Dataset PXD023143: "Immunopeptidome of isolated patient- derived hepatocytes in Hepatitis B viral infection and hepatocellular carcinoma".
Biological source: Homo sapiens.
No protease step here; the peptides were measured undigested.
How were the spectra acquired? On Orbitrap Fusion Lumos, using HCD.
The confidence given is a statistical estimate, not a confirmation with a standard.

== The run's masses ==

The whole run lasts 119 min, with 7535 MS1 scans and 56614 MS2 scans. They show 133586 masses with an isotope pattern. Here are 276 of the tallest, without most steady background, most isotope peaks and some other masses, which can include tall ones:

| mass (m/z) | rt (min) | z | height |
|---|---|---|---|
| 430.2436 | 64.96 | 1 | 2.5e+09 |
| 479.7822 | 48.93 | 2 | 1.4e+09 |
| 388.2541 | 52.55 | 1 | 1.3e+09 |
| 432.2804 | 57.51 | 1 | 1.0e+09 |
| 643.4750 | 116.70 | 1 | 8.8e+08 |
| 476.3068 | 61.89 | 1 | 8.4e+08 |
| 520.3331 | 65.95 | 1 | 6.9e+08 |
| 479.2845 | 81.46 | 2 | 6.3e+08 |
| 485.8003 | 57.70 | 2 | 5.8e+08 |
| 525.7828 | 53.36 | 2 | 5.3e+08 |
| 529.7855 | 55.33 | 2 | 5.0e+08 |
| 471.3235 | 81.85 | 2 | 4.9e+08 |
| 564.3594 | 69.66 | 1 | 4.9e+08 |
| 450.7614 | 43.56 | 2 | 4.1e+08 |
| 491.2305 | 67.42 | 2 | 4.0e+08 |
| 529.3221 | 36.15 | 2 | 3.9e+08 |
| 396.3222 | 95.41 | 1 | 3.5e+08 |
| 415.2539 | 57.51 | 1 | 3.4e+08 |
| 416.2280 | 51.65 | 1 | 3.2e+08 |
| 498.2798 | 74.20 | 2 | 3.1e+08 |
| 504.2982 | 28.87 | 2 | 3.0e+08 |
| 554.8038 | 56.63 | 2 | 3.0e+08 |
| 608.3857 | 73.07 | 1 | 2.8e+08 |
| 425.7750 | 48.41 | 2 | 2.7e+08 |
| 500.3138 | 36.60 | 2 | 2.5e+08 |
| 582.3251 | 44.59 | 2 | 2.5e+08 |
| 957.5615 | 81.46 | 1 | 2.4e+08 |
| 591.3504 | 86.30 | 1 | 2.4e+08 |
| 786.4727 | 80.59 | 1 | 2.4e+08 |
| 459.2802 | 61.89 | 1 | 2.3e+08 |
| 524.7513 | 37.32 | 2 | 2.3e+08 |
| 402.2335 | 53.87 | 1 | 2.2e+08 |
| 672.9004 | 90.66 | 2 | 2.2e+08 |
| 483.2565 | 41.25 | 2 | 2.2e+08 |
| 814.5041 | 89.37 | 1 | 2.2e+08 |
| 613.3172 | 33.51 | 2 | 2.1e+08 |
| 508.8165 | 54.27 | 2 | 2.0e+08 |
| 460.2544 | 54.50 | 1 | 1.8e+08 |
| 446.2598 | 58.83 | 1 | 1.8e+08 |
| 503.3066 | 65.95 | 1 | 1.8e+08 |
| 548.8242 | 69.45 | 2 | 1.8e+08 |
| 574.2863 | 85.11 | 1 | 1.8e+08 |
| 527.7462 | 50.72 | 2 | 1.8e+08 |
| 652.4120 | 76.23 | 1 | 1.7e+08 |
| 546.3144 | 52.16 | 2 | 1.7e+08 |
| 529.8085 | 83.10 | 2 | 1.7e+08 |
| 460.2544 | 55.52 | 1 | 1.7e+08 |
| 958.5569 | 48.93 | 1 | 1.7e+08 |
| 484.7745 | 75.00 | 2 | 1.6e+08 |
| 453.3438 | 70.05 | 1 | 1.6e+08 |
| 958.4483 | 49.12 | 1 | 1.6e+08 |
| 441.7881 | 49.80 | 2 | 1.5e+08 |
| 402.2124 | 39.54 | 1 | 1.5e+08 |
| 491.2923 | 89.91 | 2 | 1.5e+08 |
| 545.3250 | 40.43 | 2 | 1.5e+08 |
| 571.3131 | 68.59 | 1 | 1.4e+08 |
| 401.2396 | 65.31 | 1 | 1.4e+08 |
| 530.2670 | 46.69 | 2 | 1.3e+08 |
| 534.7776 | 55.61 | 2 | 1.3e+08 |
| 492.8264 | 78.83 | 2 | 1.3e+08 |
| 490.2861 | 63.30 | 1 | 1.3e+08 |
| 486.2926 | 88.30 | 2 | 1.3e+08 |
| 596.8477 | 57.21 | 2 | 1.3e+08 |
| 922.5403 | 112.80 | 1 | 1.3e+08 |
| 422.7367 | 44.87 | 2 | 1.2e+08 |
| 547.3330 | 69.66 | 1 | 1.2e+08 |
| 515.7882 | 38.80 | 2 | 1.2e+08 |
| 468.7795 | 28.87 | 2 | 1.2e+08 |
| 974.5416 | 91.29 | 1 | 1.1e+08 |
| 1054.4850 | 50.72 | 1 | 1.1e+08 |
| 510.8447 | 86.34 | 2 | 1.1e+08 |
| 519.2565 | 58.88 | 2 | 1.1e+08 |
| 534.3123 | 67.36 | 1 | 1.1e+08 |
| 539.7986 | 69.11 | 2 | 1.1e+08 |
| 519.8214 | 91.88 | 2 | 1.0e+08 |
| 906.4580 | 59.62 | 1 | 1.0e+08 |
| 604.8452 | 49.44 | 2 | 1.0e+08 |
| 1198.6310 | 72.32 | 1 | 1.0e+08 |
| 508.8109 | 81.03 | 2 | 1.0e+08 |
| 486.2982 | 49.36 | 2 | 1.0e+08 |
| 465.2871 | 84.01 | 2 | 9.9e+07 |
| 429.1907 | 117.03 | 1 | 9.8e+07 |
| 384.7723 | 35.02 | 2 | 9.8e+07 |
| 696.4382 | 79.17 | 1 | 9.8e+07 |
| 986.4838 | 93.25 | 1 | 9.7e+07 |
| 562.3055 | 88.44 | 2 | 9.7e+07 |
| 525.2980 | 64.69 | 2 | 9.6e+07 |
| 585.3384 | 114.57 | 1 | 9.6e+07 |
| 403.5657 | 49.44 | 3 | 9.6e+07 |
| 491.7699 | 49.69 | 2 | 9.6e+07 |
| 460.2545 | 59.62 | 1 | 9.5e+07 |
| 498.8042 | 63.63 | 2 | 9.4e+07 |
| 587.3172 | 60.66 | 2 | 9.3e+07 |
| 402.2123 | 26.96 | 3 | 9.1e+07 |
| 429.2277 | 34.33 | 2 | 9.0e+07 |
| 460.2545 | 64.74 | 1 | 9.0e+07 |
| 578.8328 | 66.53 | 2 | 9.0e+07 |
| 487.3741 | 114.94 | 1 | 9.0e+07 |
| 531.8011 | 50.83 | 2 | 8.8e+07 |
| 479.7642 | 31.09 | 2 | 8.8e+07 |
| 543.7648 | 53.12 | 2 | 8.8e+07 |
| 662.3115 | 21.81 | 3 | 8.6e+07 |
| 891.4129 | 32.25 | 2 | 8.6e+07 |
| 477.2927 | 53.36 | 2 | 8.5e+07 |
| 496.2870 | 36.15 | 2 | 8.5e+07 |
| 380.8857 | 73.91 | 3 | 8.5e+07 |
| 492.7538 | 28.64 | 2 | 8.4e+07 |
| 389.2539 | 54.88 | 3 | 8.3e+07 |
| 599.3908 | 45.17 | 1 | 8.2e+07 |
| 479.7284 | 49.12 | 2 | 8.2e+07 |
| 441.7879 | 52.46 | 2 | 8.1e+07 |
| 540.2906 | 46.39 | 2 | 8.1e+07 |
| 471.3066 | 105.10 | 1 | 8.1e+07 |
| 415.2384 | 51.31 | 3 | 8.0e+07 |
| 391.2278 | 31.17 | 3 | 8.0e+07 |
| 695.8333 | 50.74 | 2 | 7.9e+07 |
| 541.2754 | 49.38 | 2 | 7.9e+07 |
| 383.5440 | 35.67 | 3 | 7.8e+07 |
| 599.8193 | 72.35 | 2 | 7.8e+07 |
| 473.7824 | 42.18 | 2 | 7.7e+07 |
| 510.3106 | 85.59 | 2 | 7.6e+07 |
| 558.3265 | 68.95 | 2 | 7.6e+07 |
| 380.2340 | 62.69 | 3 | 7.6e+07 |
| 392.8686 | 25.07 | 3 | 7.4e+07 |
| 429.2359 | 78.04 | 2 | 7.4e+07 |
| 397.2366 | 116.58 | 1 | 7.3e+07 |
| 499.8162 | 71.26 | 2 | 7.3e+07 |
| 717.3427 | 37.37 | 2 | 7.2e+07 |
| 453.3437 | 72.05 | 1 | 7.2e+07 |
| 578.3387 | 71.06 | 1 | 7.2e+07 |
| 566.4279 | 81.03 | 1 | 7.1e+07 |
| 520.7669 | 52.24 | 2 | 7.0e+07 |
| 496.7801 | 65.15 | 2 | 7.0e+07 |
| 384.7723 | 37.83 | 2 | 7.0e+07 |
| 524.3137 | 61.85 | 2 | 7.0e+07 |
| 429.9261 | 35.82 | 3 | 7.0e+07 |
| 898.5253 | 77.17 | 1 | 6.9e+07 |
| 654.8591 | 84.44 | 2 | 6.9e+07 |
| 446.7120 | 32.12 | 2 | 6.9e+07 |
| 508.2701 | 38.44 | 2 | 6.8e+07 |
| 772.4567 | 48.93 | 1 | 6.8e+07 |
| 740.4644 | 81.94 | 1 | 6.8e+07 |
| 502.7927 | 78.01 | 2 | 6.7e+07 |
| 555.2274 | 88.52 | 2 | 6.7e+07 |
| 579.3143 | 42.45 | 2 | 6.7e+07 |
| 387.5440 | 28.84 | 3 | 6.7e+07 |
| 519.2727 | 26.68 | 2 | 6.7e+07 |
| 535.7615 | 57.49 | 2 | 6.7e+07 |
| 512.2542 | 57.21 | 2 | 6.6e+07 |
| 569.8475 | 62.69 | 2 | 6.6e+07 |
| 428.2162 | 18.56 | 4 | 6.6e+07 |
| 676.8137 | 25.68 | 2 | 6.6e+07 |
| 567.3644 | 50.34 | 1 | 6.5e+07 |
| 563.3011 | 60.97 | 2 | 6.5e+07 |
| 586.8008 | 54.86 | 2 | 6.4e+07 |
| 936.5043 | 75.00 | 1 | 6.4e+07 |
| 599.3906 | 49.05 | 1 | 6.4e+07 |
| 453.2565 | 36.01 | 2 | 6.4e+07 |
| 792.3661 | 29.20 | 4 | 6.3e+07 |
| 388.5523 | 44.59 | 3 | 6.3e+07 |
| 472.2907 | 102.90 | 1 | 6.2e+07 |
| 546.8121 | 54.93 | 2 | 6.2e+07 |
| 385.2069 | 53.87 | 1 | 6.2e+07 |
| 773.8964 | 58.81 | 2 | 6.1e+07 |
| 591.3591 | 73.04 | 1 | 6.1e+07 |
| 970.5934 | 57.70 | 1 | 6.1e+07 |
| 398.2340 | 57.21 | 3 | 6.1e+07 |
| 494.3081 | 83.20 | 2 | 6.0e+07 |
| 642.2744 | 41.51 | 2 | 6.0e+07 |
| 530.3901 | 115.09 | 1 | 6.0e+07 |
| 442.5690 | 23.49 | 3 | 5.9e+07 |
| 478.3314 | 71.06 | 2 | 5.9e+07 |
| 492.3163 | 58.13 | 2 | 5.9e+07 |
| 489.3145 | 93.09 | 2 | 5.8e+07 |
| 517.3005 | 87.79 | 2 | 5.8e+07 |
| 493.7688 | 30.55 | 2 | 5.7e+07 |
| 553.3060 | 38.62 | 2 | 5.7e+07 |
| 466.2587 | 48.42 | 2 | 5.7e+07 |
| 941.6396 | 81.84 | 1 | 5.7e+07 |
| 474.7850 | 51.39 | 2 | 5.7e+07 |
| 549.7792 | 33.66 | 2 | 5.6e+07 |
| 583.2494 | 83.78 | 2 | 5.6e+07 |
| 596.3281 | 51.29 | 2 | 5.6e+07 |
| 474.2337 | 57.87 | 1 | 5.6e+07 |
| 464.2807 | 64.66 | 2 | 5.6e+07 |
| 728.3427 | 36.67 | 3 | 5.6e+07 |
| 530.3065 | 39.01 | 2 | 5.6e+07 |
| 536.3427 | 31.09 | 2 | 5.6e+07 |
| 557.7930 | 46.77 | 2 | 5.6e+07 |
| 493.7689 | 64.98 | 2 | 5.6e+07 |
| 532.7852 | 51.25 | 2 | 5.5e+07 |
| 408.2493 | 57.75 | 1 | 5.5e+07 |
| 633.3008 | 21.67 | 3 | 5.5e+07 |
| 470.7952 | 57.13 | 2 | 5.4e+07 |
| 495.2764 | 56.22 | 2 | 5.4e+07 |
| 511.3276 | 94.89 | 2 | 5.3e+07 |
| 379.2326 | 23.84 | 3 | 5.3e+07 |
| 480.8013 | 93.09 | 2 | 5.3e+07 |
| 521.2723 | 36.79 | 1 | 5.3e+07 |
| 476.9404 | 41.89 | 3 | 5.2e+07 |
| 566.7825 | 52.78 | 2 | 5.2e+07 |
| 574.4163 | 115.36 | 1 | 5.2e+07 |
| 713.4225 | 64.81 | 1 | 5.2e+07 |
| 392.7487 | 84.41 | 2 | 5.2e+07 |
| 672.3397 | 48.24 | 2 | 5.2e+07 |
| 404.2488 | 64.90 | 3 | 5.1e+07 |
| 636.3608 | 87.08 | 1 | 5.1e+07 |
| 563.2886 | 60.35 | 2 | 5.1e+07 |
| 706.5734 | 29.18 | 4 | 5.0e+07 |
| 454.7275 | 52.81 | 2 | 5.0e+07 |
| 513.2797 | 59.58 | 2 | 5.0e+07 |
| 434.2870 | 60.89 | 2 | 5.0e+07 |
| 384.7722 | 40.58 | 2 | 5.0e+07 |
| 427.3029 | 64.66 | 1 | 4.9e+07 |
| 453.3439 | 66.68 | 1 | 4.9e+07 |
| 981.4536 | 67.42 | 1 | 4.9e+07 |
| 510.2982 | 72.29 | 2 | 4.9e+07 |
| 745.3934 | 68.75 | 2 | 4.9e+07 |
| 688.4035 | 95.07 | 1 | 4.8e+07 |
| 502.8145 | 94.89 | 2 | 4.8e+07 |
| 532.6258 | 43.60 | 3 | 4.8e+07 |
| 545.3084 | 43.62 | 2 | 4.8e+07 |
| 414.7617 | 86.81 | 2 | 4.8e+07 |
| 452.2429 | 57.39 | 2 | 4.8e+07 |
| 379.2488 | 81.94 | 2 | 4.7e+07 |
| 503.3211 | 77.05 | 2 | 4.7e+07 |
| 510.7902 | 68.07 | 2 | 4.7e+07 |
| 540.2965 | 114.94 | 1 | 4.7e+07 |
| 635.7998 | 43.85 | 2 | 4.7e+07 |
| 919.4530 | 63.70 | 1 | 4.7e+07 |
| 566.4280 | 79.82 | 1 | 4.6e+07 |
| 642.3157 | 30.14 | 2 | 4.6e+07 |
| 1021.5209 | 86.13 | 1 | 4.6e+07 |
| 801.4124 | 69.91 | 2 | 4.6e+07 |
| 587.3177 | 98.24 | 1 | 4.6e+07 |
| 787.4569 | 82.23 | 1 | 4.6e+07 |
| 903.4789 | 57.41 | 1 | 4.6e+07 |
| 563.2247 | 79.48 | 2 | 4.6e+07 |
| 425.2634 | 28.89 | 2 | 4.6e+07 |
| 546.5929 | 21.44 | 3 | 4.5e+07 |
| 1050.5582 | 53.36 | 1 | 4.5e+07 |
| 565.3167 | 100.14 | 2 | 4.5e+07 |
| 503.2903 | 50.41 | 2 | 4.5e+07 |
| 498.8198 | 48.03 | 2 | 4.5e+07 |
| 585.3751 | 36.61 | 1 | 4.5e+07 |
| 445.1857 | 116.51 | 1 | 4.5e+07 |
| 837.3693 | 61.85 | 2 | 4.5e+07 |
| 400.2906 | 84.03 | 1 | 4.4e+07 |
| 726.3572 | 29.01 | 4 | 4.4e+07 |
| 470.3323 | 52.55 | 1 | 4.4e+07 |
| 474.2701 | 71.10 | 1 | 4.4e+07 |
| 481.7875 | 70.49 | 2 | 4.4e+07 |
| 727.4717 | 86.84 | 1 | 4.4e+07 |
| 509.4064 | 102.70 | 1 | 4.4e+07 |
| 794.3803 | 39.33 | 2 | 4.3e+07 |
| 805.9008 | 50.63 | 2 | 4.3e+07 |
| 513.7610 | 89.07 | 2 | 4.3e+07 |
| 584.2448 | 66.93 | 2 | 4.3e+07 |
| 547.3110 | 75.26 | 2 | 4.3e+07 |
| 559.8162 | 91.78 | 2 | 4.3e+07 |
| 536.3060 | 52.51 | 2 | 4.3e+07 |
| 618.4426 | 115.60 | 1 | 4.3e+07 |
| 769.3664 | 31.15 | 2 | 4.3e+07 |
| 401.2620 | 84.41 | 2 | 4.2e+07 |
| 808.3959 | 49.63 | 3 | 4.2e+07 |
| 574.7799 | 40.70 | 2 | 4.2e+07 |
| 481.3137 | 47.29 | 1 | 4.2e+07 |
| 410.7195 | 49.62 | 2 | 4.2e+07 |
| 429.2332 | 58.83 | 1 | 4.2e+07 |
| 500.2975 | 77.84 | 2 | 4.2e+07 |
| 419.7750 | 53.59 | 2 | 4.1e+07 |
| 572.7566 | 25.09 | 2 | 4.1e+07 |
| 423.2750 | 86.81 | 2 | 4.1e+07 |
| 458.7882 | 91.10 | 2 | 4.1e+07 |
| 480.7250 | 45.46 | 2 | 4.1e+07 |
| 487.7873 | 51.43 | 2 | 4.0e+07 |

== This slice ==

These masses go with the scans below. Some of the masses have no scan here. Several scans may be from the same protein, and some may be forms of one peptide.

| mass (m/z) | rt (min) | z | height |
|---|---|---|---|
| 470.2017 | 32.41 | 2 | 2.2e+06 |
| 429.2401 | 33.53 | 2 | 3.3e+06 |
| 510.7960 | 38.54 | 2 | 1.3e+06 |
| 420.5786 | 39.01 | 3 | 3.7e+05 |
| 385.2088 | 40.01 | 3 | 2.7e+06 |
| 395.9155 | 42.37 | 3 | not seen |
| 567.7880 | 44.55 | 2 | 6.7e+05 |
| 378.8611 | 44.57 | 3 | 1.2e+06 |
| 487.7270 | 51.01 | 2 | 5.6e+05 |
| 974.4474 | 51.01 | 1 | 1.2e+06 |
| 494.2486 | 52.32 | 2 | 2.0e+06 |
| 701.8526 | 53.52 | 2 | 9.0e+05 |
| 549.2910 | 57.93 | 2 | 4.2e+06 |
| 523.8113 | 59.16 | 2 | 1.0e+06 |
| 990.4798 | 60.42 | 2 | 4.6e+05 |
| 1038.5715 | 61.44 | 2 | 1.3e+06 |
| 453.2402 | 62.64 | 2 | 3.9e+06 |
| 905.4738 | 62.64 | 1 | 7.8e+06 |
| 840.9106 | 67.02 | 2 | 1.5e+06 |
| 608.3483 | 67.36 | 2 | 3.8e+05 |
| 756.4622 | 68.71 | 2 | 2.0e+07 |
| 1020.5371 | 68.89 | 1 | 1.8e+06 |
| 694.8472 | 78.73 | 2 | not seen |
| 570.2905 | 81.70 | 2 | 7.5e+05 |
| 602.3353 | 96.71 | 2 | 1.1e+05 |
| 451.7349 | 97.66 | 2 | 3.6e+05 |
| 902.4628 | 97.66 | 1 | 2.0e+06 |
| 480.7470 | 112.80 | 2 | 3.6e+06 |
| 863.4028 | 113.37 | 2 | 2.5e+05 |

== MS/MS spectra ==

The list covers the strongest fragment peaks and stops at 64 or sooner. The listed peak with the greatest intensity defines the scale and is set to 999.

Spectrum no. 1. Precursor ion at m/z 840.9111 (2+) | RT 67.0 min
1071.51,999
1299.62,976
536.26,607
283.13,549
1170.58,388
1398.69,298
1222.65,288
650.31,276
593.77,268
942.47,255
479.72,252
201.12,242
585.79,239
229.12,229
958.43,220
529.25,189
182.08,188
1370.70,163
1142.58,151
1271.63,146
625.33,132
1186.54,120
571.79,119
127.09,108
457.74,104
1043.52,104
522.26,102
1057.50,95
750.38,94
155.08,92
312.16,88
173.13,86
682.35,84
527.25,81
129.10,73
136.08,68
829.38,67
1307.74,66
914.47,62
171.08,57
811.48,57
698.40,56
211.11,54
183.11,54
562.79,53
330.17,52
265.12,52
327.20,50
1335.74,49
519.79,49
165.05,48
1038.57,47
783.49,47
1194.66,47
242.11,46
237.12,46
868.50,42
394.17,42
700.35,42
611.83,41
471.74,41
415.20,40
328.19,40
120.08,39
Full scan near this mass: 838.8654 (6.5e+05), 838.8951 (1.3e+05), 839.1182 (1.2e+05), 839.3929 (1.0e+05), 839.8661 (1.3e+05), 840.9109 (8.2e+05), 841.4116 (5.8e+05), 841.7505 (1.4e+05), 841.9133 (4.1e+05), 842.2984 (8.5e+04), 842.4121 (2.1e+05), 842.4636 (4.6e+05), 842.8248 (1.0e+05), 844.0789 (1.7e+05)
Interpreted peaks:
ion	m/z
y1	182.08
y2	283.13
b5	625.33
b6	682.35
b8	942.47
b8^2	471.74
b9	1071.51
b9^2	536.26
b10	1170.58
b10^2	585.79
b11	1299.62
b11^2	650.31
b12	1398.69
b13^2	750.38
y2-H2O	265.12
b9-H2O^2	527.25
a8	914.47
a9	1043.52
a10	1142.58
a11	1271.63
a12	1370.70
internal GP-CO	127.09
internal GP	155.08
internal VT-CO	173.13
internal VT-H2O	183.11
internal VT	201.12
internal EV-H2O	211.11
internal EV	229.12
internal EVT-H2O	312.16
internal VEV	328.19
internal EVT	330.17
internal REE	415.20
immonium Y	136.08
Candidates:
#1 LPREEGPYEVEVTY	0.99
Protein: Filamin-A (FLNA, P21333)

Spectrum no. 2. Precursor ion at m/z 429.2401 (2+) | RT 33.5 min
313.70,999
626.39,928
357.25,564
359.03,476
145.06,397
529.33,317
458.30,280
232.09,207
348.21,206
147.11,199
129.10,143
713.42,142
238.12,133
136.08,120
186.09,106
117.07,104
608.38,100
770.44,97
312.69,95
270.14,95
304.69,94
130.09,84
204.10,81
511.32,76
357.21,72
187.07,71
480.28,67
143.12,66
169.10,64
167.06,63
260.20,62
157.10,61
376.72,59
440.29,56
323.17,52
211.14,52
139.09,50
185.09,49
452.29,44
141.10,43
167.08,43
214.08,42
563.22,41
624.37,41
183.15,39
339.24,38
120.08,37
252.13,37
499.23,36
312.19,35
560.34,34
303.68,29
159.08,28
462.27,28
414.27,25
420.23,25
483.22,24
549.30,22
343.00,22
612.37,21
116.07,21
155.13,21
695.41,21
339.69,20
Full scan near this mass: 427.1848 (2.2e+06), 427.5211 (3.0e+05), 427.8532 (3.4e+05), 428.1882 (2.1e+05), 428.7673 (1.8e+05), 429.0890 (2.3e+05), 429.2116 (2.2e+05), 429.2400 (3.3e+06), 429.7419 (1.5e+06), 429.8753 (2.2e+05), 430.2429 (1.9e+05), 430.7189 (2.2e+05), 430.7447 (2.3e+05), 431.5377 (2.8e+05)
Interpreted peaks:
ion	m/z
y1	147.11
y2	260.20
y3	357.25
y4	458.30
y5	529.33
y6	626.39
y6^2	313.70
y7	713.42
y7^2	357.21
y8	770.44
b2	145.06
b3	232.09
y1-H2O	129.10
y1-NH3	130.09
y3-H2O	339.24
y4-H2O	440.29
y5-H2O	511.32
y6-H2O	608.38
y6-H2O^2	304.69
y7-H2O	695.41
y7-H2O^2	348.21
y8-H2O^2	376.72
b3-H2O	214.08
b6-H2O	483.22
a2	117.07
a3	204.10
precursor-H2O^2	420.23
internal PA-CO	141.10
internal SP-CO	157.10
internal SP-H2O	167.08
internal PA	169.10
internal PL-CO	183.15
internal SP	185.09
internal PL	211.14
internal PAT-H2O	252.13
internal PAT	270.14
internal TPL	312.19
internal PATPL	480.28
Candidates:
#1 SGSPATPLK	0.99
Protein: Amyloid beta A4 precursor protein-binding family B member 1-interacting protein (APBB1IP, Q7Z5R6)

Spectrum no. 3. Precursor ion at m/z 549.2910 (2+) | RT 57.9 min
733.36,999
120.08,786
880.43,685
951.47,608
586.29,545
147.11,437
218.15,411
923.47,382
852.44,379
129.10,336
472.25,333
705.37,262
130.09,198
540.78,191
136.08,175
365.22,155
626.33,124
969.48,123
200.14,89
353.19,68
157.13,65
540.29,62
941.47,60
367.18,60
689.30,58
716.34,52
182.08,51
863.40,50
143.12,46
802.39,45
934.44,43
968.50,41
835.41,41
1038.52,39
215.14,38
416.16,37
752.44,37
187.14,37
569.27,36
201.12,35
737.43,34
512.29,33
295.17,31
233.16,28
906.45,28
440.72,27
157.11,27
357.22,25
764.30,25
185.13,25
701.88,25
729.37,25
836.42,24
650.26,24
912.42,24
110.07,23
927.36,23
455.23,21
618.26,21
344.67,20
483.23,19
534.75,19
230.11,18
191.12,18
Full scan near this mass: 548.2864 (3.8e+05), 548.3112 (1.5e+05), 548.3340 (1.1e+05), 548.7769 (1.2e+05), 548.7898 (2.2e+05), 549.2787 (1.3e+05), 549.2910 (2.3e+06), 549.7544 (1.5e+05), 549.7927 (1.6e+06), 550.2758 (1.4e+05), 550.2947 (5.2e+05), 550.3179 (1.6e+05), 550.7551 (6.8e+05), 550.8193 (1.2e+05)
Interpreted peaks:
ion	m/z
y1	147.11
y2	218.15
y3	365.22
y4	512.29
y5	626.33
y8	941.47
b3	357.22
b4	472.25
b5	586.29
b6	733.36
b6^2	367.18
b7	880.43
b7^2	440.72
b8	951.47
y1-H2O	129.10
y1-NH3	130.09
y2-H2O	200.14
y2-NH3	201.12
b4-NH3	455.23
b5-NH3	569.27
b6-NH3	716.34
b7-NH3	863.40
b8-NH3	934.44
a6	705.37
a7	852.44
a8	923.47
precursor-H2O^2	540.29
precursor-NH3^2	540.78
immonium F	120.08
Candidates:
#1 RSLDNFFAK	0.99
Protein: Protein CDV3 homolog (CDV3, Q9UKY7)

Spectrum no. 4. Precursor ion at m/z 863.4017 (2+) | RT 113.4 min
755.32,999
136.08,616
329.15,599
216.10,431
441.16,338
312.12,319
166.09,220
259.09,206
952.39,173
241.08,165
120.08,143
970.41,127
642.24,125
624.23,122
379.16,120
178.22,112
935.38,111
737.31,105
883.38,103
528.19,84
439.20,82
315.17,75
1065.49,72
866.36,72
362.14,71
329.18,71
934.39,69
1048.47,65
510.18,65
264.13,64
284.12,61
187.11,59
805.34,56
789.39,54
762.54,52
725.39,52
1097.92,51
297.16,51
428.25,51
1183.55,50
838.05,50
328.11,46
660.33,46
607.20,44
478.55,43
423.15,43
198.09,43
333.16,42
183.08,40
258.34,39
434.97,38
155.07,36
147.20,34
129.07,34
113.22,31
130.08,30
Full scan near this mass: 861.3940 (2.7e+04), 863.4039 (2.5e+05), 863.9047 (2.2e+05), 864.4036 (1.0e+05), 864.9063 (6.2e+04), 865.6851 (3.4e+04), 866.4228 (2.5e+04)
Interpreted peaks: none made
Candidates: not identified

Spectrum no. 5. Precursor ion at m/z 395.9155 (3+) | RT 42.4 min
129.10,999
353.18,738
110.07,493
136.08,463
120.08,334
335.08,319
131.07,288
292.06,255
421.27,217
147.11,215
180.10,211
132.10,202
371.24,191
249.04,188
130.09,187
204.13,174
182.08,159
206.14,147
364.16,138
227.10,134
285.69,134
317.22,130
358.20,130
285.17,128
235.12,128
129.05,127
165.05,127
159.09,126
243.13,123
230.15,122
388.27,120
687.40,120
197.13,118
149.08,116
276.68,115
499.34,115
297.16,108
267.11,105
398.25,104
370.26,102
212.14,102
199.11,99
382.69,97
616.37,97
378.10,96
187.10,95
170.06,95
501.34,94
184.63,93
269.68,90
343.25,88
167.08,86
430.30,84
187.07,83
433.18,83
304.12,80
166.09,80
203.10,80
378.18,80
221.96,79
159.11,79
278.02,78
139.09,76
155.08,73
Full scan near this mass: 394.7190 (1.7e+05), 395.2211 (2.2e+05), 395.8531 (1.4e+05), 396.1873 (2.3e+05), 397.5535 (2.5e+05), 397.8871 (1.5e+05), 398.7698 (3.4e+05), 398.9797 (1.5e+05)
Interpreted peaks:
ion	m/z
y1	147.11
y2	204.13
y3	317.22
y3^2	159.11
y4	430.30
y5	501.34
y6	616.37
y7	687.40
b3	371.24
b4	499.34
b5^2	285.69
y1-H2O	129.10
y1-NH3	130.09
b5-H2O^2	276.68
a3	343.25
Candidates:
#1 RTLKADALLGK	0.99
Protein: NEDD4-like E3 ubiquitin-protein ligase WWP1 (WWP1, Q9H0M0)

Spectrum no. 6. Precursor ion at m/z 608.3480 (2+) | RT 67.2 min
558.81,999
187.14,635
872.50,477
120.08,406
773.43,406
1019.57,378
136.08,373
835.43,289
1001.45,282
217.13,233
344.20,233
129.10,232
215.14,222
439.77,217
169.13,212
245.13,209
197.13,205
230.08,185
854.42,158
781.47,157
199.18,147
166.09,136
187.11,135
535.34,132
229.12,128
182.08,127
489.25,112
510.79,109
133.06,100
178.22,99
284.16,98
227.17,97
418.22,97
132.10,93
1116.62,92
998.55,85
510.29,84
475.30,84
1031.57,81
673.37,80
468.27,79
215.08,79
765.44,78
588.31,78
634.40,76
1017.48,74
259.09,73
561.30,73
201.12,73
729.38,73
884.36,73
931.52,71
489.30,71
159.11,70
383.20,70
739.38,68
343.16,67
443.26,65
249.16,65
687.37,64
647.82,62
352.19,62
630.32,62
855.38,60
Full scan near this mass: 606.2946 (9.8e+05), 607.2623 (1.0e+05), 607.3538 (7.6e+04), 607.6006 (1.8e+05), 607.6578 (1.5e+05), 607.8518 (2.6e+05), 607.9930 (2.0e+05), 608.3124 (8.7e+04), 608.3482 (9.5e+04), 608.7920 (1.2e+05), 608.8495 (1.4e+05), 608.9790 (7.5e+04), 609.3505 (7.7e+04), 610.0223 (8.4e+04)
Interpreted peaks:
ion	m/z
y1	182.08
y3	352.19
y4	489.25
y5	588.31
y7	773.43
y8	872.50
y9	1019.57
y9^2	510.29
y10	1116.62
y10^2	558.81
b2	197.13
b3	344.20
b4	443.26
b9^2	489.30
a2	169.13
internal PF-CO	217.13
internal PF	245.13
immonium F	120.08
immonium Y	136.08
Candidates:
#1 VPFVGKVHIGY	0.99
Protein: GTP cyclohydrolase 1 (GCH1, P30793)

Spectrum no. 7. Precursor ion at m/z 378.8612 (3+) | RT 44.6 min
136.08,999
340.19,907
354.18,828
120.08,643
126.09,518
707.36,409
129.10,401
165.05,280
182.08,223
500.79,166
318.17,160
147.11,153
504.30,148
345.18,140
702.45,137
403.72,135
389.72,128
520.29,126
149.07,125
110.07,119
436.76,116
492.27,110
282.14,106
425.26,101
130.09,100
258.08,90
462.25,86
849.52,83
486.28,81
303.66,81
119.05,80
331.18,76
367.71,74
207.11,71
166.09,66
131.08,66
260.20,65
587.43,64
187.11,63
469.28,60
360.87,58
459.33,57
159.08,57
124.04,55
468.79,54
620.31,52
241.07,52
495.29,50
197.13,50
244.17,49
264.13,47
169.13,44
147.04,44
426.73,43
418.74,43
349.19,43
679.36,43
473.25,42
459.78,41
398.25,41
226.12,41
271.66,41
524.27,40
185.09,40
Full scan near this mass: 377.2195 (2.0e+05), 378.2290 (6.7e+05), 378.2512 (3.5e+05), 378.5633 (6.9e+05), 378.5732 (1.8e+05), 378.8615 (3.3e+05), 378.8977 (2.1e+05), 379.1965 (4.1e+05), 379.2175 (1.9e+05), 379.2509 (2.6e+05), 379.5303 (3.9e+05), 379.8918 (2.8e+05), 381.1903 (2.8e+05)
Interpreted peaks:
ion	m/z
y1	182.08
b4	473.25
b6	707.36
b6^2	354.18
b7^2	403.72
b6-H2O^2	345.18
a6	679.36
immonium H	110.07
immonium F	120.08
immonium Y	136.08
Candidates:
#1 TQRSPHVFY	0.98
Protein: Ubiquitin carboxyl-terminal hydrolase 9X (USP9X, Q93008)

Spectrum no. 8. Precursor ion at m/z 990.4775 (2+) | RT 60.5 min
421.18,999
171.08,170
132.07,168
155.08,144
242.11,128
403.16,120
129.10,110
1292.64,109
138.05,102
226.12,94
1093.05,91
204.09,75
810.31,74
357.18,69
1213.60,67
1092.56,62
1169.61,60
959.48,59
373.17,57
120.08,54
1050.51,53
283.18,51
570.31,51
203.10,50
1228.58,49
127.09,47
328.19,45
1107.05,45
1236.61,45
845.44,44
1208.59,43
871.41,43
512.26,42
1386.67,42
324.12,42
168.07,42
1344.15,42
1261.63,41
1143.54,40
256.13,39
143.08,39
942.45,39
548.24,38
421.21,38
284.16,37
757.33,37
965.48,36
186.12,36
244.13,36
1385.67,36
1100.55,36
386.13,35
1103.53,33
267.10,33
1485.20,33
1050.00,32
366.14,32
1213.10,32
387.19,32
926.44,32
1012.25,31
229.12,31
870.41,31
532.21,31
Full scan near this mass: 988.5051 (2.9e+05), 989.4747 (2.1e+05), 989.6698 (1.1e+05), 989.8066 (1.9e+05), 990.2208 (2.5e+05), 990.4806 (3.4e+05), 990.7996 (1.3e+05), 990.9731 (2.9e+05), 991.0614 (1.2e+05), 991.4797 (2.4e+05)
Interpreted peaks: none made
Candidates: no reliable match

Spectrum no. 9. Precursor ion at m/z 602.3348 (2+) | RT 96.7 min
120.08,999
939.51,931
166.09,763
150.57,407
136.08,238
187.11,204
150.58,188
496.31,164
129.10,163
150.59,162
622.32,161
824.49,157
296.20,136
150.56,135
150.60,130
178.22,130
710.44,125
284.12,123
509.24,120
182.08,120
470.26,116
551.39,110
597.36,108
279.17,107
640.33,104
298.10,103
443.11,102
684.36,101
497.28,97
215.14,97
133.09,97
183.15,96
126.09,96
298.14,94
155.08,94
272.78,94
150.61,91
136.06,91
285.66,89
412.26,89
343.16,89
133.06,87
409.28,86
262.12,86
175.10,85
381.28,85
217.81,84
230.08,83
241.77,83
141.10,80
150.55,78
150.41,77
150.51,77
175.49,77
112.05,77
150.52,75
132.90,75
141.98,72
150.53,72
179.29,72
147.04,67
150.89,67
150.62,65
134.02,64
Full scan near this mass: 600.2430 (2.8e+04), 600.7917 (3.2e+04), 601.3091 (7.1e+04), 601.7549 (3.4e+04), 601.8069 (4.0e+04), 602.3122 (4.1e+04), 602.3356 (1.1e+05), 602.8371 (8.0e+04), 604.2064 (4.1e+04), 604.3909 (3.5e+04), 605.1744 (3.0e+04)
Interpreted peaks:
ion	m/z
y1	166.09
b4	409.28
b5	496.31
b6	597.36
b7	710.44
b8	824.49
b9	939.51
a2	183.15
a4	381.28
internal PVV	296.20
immonium F	120.08
Candidates:
#1 LPVVSTLNDVF	0.99
Protein: Protein transport protein Sec24A (SEC24A, O95486)

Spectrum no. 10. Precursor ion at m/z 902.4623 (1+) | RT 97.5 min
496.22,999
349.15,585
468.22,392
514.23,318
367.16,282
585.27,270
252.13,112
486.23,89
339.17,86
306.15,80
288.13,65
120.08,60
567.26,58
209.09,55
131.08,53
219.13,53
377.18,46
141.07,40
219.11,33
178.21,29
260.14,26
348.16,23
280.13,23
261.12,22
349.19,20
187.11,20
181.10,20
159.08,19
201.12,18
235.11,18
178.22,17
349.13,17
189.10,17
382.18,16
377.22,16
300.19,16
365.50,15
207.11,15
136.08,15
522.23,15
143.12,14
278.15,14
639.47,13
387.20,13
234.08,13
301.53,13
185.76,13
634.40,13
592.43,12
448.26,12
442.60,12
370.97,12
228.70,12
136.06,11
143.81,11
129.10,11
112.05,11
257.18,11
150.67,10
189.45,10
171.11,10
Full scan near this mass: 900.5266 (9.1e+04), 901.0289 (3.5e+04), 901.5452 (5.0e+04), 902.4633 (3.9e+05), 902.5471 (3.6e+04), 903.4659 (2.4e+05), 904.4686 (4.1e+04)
Interpreted peaks:
ion	m/z
y2	219.13
b2	209.09
b3	280.13
b4	367.16
b5	514.23
b6	585.27
y2-H2O	201.12
y3-H2O	300.19
b4-H2O	349.15
b5-H2O	496.22
b6-H2O	567.26
a2	181.10
a3	252.13
a4	339.17
a5	486.23
internal AS-CO	131.08
internal AS-H2O	141.07
internal AV-CO	143.12
internal AS	159.08
internal AV	171.11
internal VS	187.11
internal SF-CO	207.11
internal FA	219.11
internal SF	235.11
internal ASF-H2O	288.13
internal ASF	306.15
internal ASFA	377.18
immonium F	120.08
Candidates:
#1 [Gln->pyro-Glu]-QPASFAVSL	0.99
Protein: Filamin-A (FLNA, P21333)

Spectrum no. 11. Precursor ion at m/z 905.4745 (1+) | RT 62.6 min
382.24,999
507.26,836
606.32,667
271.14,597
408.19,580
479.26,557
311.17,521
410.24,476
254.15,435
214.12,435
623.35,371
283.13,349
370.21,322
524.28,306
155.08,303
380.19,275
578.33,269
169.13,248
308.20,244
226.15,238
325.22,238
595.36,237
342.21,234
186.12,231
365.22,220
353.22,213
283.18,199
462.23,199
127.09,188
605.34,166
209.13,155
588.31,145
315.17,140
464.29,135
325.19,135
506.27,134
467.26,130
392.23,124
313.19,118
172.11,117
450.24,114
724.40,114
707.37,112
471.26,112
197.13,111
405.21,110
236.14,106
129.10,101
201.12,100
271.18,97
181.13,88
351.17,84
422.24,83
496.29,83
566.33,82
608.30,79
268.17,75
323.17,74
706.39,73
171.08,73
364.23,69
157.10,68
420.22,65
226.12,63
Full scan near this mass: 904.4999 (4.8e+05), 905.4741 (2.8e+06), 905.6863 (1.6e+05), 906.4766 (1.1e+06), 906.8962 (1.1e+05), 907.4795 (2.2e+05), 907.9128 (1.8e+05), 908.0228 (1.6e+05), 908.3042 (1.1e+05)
Interpreted peaks:
ion	m/z
y2	283.13
b2	155.08
b3	254.15
b4	311.17
b5	410.24
b6	524.28
b7	623.35
b8	724.40
b5-H2O	392.23
b6-H2O	506.27
b6-NH3	507.26
b7-H2O	605.34
b7-NH3	606.32
b8-H2O	706.39
b8-NH3	707.37
a2	127.09
a3	226.15
a4	283.18
a5	382.24
a6	496.29
a7	595.36
internal GVN	271.14
internal VNV	313.19
internal NVT	315.17
internal PVGV	353.22
internal VGVN	370.21
internal PVGVN	467.26
internal PVGVNV	566.33
Candidates:
#1 GPVGVNVTY	0.99
Protein: Filamin-A (FLNA, P21333)

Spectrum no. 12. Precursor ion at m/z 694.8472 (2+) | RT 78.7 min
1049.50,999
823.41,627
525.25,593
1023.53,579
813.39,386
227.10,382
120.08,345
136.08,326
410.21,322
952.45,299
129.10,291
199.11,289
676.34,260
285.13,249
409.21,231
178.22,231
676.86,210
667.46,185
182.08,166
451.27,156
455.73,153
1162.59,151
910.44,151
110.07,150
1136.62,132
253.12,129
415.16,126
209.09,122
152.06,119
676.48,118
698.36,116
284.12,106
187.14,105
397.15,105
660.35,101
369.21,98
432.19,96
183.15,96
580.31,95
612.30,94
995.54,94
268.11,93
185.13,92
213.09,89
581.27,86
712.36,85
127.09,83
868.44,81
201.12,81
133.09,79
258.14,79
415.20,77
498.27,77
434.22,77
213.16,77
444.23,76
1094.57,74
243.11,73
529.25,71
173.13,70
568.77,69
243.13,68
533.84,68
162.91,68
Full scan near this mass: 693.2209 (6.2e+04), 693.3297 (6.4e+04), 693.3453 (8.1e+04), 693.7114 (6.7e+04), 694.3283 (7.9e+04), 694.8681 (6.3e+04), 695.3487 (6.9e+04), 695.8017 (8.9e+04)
Interpreted peaks:
ion	m/z
y1	182.08
y3	451.27
y4	580.31
y6	823.41
y7	952.45
y8	1049.50
y8^2	525.25
y9	1162.59
b2	227.10
b2-H2O	209.09
a2	199.11
internal PEG	284.12
immonium Y	136.08
Candidates:
#1 EPLPEGWEIRY	0.99
Protein: NEDD4-like E3 ubiquitin-protein ligase WWP1 (WWP1, Q9H0M0)

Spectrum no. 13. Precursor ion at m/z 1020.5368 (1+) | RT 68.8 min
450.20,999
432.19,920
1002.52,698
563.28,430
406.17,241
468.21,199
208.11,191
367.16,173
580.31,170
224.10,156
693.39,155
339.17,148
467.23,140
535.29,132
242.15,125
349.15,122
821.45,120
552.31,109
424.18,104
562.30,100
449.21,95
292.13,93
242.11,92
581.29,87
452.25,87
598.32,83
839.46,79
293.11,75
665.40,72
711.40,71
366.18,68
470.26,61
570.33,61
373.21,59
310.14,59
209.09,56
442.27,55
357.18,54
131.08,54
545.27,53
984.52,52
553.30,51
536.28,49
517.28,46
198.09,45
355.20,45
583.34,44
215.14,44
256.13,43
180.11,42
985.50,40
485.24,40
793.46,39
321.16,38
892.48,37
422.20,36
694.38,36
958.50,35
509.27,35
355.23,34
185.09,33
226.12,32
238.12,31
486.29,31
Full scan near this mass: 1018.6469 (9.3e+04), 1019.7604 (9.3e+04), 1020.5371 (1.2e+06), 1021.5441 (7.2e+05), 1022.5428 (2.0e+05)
Interpreted peaks:
ion	m/z
y2	310.14
y8	892.48
b2	226.12
b5	485.24
b6	598.32
b7	711.40
b8	839.46
y2-H2O	292.13
b4-H2O	366.18
b4-NH3	367.16
b5-H2O	467.23
b5-NH3	468.21
b6-H2O	580.31
b6-NH3	581.29
b7-H2O	693.39
b7-NH3	694.38
b8-H2O	821.45
a6	570.33
precursor-H2O	1002.52
internal PGT-H2O	238.12
internal PGT	256.13
internal ILQ	355.23
internal PGTT	357.18
internal GTTI	373.21
internal PGTTI	470.26
internal PGTTIL	583.34
Candidates:
#1 QPGTTILQY	0.99
Protein: Cyclic AMP-responsive element-binding protein 1 (CREB1, P16220)

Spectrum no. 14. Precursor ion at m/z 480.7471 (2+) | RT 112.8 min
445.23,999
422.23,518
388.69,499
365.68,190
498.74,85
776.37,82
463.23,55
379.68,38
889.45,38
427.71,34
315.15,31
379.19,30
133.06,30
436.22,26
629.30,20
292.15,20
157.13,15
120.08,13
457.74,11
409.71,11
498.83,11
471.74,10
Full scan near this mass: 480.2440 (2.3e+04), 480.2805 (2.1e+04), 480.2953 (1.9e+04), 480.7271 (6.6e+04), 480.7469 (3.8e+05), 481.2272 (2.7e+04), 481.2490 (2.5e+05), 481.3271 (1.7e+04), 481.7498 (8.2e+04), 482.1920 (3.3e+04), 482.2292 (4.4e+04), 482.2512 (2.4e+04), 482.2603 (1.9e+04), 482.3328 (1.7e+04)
Interpreted peaks: none made
Candidates: unidentified

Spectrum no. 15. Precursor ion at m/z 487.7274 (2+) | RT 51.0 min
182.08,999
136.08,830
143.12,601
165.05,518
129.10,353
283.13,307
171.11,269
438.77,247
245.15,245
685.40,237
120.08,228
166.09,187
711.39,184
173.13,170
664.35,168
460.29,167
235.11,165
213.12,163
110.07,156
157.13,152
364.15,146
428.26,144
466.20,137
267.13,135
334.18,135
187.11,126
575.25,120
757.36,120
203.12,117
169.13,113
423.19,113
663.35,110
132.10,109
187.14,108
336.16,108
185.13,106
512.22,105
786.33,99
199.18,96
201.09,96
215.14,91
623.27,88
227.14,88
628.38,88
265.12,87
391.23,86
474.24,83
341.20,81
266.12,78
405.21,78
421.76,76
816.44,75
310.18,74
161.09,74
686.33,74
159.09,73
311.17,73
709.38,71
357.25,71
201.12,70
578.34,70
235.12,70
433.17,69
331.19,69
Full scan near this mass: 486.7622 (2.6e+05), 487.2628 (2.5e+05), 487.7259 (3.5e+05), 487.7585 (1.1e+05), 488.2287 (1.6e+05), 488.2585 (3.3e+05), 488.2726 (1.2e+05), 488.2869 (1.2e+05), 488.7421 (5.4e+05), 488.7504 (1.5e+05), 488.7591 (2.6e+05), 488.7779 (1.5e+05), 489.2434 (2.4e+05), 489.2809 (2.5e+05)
Interpreted peaks:
ion	m/z
y1	182.08
y2	283.13
b2	171.11
b3	334.18
b4	405.21
y2-H2O	265.12
y3-H2O	336.16
y4-H2O	423.19
y6-H2O	623.27
y7-H2O	786.33
a2	143.12
internal YAE	364.15
immonium Y	136.08
Candidates:
#1 AVYAESATY	0.99
Protein: Glycerol-3-phosphate acyltransferase 1, mitochondrial (GPAM, Q9HCL2)

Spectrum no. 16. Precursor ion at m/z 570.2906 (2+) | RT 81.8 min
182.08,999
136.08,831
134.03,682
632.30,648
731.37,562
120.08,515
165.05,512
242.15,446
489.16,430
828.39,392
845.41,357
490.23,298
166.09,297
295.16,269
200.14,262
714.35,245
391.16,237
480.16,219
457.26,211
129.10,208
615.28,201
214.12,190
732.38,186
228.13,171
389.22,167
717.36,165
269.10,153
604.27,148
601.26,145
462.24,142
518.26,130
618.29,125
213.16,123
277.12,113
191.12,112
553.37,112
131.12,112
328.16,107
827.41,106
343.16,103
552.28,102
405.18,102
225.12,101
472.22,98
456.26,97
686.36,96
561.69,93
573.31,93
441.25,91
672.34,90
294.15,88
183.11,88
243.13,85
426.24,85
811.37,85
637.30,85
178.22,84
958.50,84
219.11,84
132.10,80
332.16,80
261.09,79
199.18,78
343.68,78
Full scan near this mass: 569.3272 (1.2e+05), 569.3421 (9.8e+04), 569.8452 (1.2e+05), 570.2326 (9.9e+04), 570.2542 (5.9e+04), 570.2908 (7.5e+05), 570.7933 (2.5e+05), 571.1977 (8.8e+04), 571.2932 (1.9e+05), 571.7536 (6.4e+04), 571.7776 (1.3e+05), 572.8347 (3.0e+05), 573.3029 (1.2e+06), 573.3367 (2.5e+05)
Interpreted peaks:
ion	m/z
y1	182.08
y2	295.16
b2	242.15
b3	389.22
b4	518.26
b5	632.30
b6	731.37
b7	845.41
b8	958.50
b2-NH3	225.12
b5-NH3	615.28
b6-NH3	714.35
b7-H2O	827.41
b7-NH3	828.39
internal NI-CO	200.14
internal NV	214.12
internal NI	228.13
internal FE	277.12
internal NVN	328.16
internal ENV	343.16
internal FEN	391.16
internal QFE	405.18
internal NVNI	441.25
internal FENV	490.23
immonium F	120.08
immonium Y	136.08
Candidates:
#1 IQFENVNIY	0.99
Protein: Amyloid beta A4 precursor protein-binding family B member 1-interacting protein (APBB1IP, Q7Z5R6)

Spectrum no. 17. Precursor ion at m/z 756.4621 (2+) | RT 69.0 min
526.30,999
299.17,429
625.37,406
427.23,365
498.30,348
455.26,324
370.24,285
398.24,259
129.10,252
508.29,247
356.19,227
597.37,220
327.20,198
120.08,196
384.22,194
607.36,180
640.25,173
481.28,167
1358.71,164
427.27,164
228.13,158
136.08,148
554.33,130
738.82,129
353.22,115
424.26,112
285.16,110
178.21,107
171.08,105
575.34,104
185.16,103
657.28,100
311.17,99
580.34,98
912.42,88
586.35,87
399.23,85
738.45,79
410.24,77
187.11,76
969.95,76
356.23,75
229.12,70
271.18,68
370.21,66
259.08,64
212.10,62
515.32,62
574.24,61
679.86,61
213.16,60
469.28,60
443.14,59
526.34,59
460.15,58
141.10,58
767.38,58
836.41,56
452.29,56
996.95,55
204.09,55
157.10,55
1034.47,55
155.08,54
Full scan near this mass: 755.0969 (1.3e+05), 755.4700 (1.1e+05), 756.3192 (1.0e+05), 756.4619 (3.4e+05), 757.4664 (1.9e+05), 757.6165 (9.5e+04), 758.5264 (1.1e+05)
Interpreted peaks: none made
Candidates: none found

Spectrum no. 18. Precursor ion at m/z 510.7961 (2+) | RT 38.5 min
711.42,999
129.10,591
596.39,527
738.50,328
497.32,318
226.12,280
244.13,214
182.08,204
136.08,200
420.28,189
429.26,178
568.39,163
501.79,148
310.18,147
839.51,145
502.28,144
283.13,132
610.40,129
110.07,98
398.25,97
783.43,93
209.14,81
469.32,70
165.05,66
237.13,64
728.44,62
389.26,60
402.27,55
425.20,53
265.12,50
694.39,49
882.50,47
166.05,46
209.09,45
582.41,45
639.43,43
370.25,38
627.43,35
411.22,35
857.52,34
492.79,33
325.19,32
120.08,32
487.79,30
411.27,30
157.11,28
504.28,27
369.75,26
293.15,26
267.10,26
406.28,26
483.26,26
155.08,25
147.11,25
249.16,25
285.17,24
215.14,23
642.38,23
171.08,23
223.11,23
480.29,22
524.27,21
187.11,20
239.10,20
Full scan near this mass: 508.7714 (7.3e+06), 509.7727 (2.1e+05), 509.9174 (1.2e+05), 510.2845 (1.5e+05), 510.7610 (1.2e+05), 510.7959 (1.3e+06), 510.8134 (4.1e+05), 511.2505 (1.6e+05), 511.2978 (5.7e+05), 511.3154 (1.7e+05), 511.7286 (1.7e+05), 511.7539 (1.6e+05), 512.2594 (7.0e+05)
Interpreted peaks:
ion	m/z
y1	182.08
y2	310.18
y3	425.20
y4	524.27
b2	285.17
b3	398.25
b4	497.32
b4^2	249.16
b5	596.39
b6	711.42
b7	839.51
y2-NH3	293.15
b4-NH3	480.29
b6-NH3	694.39
a3	370.25
a4	469.32
a5	568.39
precursor-H2O^2	501.79
precursor-NH3^2	502.28
internal DK	244.13
immonium Y	136.08
Candidates:
#1 RQIVVDKY	0.99
Protein: Complement component C6 (C6, P13671)

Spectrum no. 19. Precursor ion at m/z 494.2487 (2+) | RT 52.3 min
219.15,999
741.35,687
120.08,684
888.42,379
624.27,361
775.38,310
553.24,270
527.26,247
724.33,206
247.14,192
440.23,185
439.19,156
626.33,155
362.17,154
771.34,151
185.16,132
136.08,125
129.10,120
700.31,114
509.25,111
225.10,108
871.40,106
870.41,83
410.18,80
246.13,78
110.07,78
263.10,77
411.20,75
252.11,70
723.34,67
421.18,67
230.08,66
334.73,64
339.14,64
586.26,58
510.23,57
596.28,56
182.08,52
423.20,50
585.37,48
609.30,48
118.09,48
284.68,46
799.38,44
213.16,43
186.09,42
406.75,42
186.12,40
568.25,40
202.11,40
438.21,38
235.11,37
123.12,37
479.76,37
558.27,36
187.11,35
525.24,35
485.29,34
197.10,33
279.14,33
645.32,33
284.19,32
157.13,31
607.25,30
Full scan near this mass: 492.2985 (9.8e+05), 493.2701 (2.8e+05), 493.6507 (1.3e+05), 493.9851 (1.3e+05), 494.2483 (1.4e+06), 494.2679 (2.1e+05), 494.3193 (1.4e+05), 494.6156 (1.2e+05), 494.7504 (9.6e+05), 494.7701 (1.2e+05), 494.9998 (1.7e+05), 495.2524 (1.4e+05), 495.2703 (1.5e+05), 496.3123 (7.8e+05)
Interpreted peaks:
ion	m/z
y1	118.09
y4	440.23
y5	527.26
y6	626.33
y7	741.35
y8	888.42
b2	247.14
b3	362.17
b7	799.38
b8	870.41
y4-NH3	423.20
y5-H2O	509.25
y5-NH3	510.23
y6-NH3	609.30
y7-H2O	723.34
y7-NH3	724.33
y8-NH3	871.40
a2	219.15
internal NA	186.09
internal VS	187.11
internal SH-CO	197.10
internal SH	225.10
internal FD-CO	235.11
internal HN	252.11
internal FD	263.10
internal SHN	339.14
internal SHNA	410.18
internal VSHN	438.21
internal DVSH	439.19
immonium H	110.07
immonium F	120.08
Candidates:
#1 VFDVSHNAV	0.99
Protein: Protein transport protein Sec24A (SEC24A, O95486)

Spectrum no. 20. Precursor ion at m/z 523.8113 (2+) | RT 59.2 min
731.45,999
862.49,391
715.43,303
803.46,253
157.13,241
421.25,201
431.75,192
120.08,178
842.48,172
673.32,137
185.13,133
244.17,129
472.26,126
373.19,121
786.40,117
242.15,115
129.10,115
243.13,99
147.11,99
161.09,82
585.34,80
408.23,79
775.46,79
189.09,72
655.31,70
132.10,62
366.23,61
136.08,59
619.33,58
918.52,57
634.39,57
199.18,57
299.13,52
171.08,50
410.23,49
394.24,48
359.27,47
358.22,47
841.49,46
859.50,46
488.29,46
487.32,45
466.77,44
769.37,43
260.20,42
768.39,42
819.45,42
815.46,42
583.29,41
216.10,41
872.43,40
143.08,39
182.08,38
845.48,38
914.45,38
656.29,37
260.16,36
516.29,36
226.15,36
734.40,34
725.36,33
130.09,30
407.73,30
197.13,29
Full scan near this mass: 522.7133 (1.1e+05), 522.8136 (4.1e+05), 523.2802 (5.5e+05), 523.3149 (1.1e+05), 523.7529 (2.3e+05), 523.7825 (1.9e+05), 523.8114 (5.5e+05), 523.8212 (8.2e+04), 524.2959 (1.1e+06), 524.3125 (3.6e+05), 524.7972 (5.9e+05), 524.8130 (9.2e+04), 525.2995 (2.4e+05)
Interpreted peaks:
ion	m/z
y1	147.11
y2	244.17
y6	715.43
y6^2	358.22
y7	862.49
y7^2	431.75
y8^2	488.29
b2	185.13
b7	803.46
y1-H2O	129.10
y1-NH3	130.09
y2-H2O	226.15
a2	157.13
a7	775.46
immonium F	120.08
Candidates:
#1 AIFPRAFPK	0.99
Protein: Adenylate cyclase type 3 (ADCY3, O60266)

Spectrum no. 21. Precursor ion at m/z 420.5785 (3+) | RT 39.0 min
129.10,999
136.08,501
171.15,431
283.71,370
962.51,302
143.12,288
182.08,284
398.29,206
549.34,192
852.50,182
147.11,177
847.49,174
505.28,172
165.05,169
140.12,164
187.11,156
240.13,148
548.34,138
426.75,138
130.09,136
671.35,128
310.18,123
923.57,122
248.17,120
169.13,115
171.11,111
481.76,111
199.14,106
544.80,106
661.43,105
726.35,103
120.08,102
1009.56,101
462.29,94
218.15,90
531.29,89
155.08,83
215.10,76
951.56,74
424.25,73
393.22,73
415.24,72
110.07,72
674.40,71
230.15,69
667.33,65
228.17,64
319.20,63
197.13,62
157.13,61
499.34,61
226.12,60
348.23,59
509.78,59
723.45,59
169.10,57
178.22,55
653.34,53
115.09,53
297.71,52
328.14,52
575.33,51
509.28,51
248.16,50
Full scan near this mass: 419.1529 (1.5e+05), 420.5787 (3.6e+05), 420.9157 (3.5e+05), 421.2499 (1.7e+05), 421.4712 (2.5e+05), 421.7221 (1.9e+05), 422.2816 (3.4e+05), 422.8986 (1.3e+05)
Interpreted peaks:
ion	m/z
y1	147.11
y2	218.15
y3	319.20
y5	548.34
y6	661.43
y8	847.49
y8^2	424.25
y9	962.51
y9^2	481.76
y10^2	531.29
b2	199.14
y1-H2O	129.10
y1-NH3	130.09
y8-H2O^2	415.24
a2	171.15
Candidates:
#1 VVVDGEITKTAK	0.99
Protein: NEDD4-like E3 ubiquitin-protein ligase WWP1 (WWP1, Q9H0M0)
Probably co-isolated: RIKPVEEVKY (3+), giving y1 182.08, y2 310.18, b3 398.29, y5 667.33, b6 723.45, b7 852.50, b8 951.56

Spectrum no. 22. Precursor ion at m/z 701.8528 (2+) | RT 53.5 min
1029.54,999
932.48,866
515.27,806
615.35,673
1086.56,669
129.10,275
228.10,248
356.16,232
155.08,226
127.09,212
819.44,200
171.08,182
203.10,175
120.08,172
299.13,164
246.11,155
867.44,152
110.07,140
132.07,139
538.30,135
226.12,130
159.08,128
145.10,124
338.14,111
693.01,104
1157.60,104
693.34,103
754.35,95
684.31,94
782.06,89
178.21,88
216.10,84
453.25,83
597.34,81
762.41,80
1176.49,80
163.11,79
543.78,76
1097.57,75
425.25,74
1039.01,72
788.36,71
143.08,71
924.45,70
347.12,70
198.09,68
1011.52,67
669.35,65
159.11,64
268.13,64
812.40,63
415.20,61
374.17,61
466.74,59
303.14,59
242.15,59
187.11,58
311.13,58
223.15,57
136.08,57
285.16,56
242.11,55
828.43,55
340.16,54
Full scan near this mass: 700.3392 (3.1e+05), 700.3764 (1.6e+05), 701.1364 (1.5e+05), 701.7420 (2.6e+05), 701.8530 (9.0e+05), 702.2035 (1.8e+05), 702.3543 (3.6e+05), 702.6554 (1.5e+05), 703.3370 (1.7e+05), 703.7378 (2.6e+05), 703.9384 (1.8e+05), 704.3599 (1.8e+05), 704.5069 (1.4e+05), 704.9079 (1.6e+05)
Interpreted peaks: none made
Candidates: unknown

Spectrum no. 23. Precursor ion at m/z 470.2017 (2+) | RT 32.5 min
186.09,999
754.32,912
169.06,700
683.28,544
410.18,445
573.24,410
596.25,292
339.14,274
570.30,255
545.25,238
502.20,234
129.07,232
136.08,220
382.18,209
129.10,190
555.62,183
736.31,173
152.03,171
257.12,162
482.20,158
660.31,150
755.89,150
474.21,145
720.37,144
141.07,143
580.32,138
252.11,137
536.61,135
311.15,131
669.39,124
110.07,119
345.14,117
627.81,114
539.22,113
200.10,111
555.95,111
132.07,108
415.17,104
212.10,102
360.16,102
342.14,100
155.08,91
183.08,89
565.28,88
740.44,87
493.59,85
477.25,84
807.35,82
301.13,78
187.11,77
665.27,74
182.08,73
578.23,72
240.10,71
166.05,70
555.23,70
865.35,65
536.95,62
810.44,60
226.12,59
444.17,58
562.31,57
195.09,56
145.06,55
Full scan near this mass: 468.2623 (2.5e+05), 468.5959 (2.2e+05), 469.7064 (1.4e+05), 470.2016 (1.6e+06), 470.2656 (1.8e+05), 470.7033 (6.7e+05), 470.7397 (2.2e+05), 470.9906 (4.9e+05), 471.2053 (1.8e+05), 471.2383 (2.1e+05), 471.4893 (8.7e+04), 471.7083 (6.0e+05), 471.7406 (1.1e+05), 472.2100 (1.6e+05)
Interpreted peaks:
ion	m/z
y1	182.08
y2	345.14
y3	482.20
y4	539.22
y5	596.25
y6	683.28
y6^2	342.14
y7	754.32
b2	186.09
b3	257.12
y6-H2O	665.27
y7-H2O	736.31
y8-NH3	865.35
b2-NH3	169.06
b3-NH3	240.10
b7-NH3	578.23
internal SG	145.06
internal GH	195.09
internal QA	200.10
internal GGH	252.11
internal HY	301.13
internal SGGH	339.14
internal GGHY	415.17
immonium H	110.07
immonium Y	136.08
Candidates:
#1 GQASGGHYY	0.99
Protein: Ubiquitin carboxyl-terminal hydrolase 9X (USP9X, Q93008) (or a close relative)

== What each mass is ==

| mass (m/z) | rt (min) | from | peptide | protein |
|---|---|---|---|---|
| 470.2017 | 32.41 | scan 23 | GQASGGHYY | USP9X (or a close relative) |
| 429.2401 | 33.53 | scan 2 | SGSPATPLK | APBB1IP |
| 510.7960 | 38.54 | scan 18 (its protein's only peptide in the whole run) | RQIVVDKY | C6 (rests on one peptide) |
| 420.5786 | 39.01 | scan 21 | VVVDGEITKTAK | WWP1 |
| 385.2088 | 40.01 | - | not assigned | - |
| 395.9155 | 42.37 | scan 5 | RTLKADALLGK | WWP1 |
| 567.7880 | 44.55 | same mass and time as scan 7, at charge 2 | TQRSPHVFY | USP9X |
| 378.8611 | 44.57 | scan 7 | TQRSPHVFY | USP9X |
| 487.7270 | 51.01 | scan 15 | AVYAESATY | GPAM |
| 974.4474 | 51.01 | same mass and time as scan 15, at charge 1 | AVYAESATY | GPAM |
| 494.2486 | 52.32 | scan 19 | VFDVSHNAV | SEC24A |
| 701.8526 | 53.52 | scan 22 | not assigned | - |
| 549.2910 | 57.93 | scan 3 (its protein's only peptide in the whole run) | RSLDNFFAK | CDV3 (rests on one peptide) |
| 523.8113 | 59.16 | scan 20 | AIFPRAFPK | ADCY3 |
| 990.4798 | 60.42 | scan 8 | not assigned | - |
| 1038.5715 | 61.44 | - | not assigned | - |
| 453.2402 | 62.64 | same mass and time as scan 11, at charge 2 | GPVGVNVTY | FLNA |
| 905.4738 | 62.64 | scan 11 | GPVGVNVTY | FLNA |
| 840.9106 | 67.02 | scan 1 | LPREEGPYEVEVTY | FLNA |
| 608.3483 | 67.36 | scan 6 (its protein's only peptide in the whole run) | VPFVGKVHIGY | GCH1 (rests on one peptide) |
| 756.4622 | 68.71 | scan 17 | not assigned | - |
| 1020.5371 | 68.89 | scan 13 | QPGTTILQY | CREB1 |
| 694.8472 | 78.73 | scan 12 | EPLPEGWEIRY | WWP1 |
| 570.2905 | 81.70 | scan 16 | IQFENVNIY | APBB1IP |
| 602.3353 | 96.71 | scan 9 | LPVVSTLNDVF | SEC24A |
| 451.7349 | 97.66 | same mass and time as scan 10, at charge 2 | [Gln->pyro-Glu]-QPASFAVSL | FLNA |
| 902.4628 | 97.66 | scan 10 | [Gln->pyro-Glu]-QPASFAVSL | FLNA |
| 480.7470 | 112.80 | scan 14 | not assigned | - |
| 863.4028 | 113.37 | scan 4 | not assigned | - |

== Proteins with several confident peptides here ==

- Scans 1, 10 and 11: 3 peptides of Filamin-A (FLNA, P21333). These scans cover residues 943-951, 1034-1047 and 2349-2357 of its 2647 residues.
- Scans 2 and 16: 2 peptides of Amyloid beta A4 precursor protein-binding family B member 1-interacting protein (APBB1IP, Q7Z5R6). These scans cover residues 357-365 and 529-537 of its 666 residues.
- Scans 5, 12 and 21: 3 peptides of NEDD4-like E3 ubiquitin-protein ligase WWP1 (WWP1, Q9H0M0). These scans cover residues 44-55, 86-96 and 496-506 of its 922 residues.
- Scans 7 and 23: 2 peptides of Ubiquitin carboxyl-terminal hydrolase 9X (USP9X, Q93008). These scans cover residues 590-598 and 1873-1881 of its 2554 residues. 1 of the peptides could also come from a close relative.
- Scans 9 and 19: 2 peptides of Protein transport protein Sec24A (SEC24A, O95486). These scans cover residues 509-517 and 825-835 of its 1093 residues.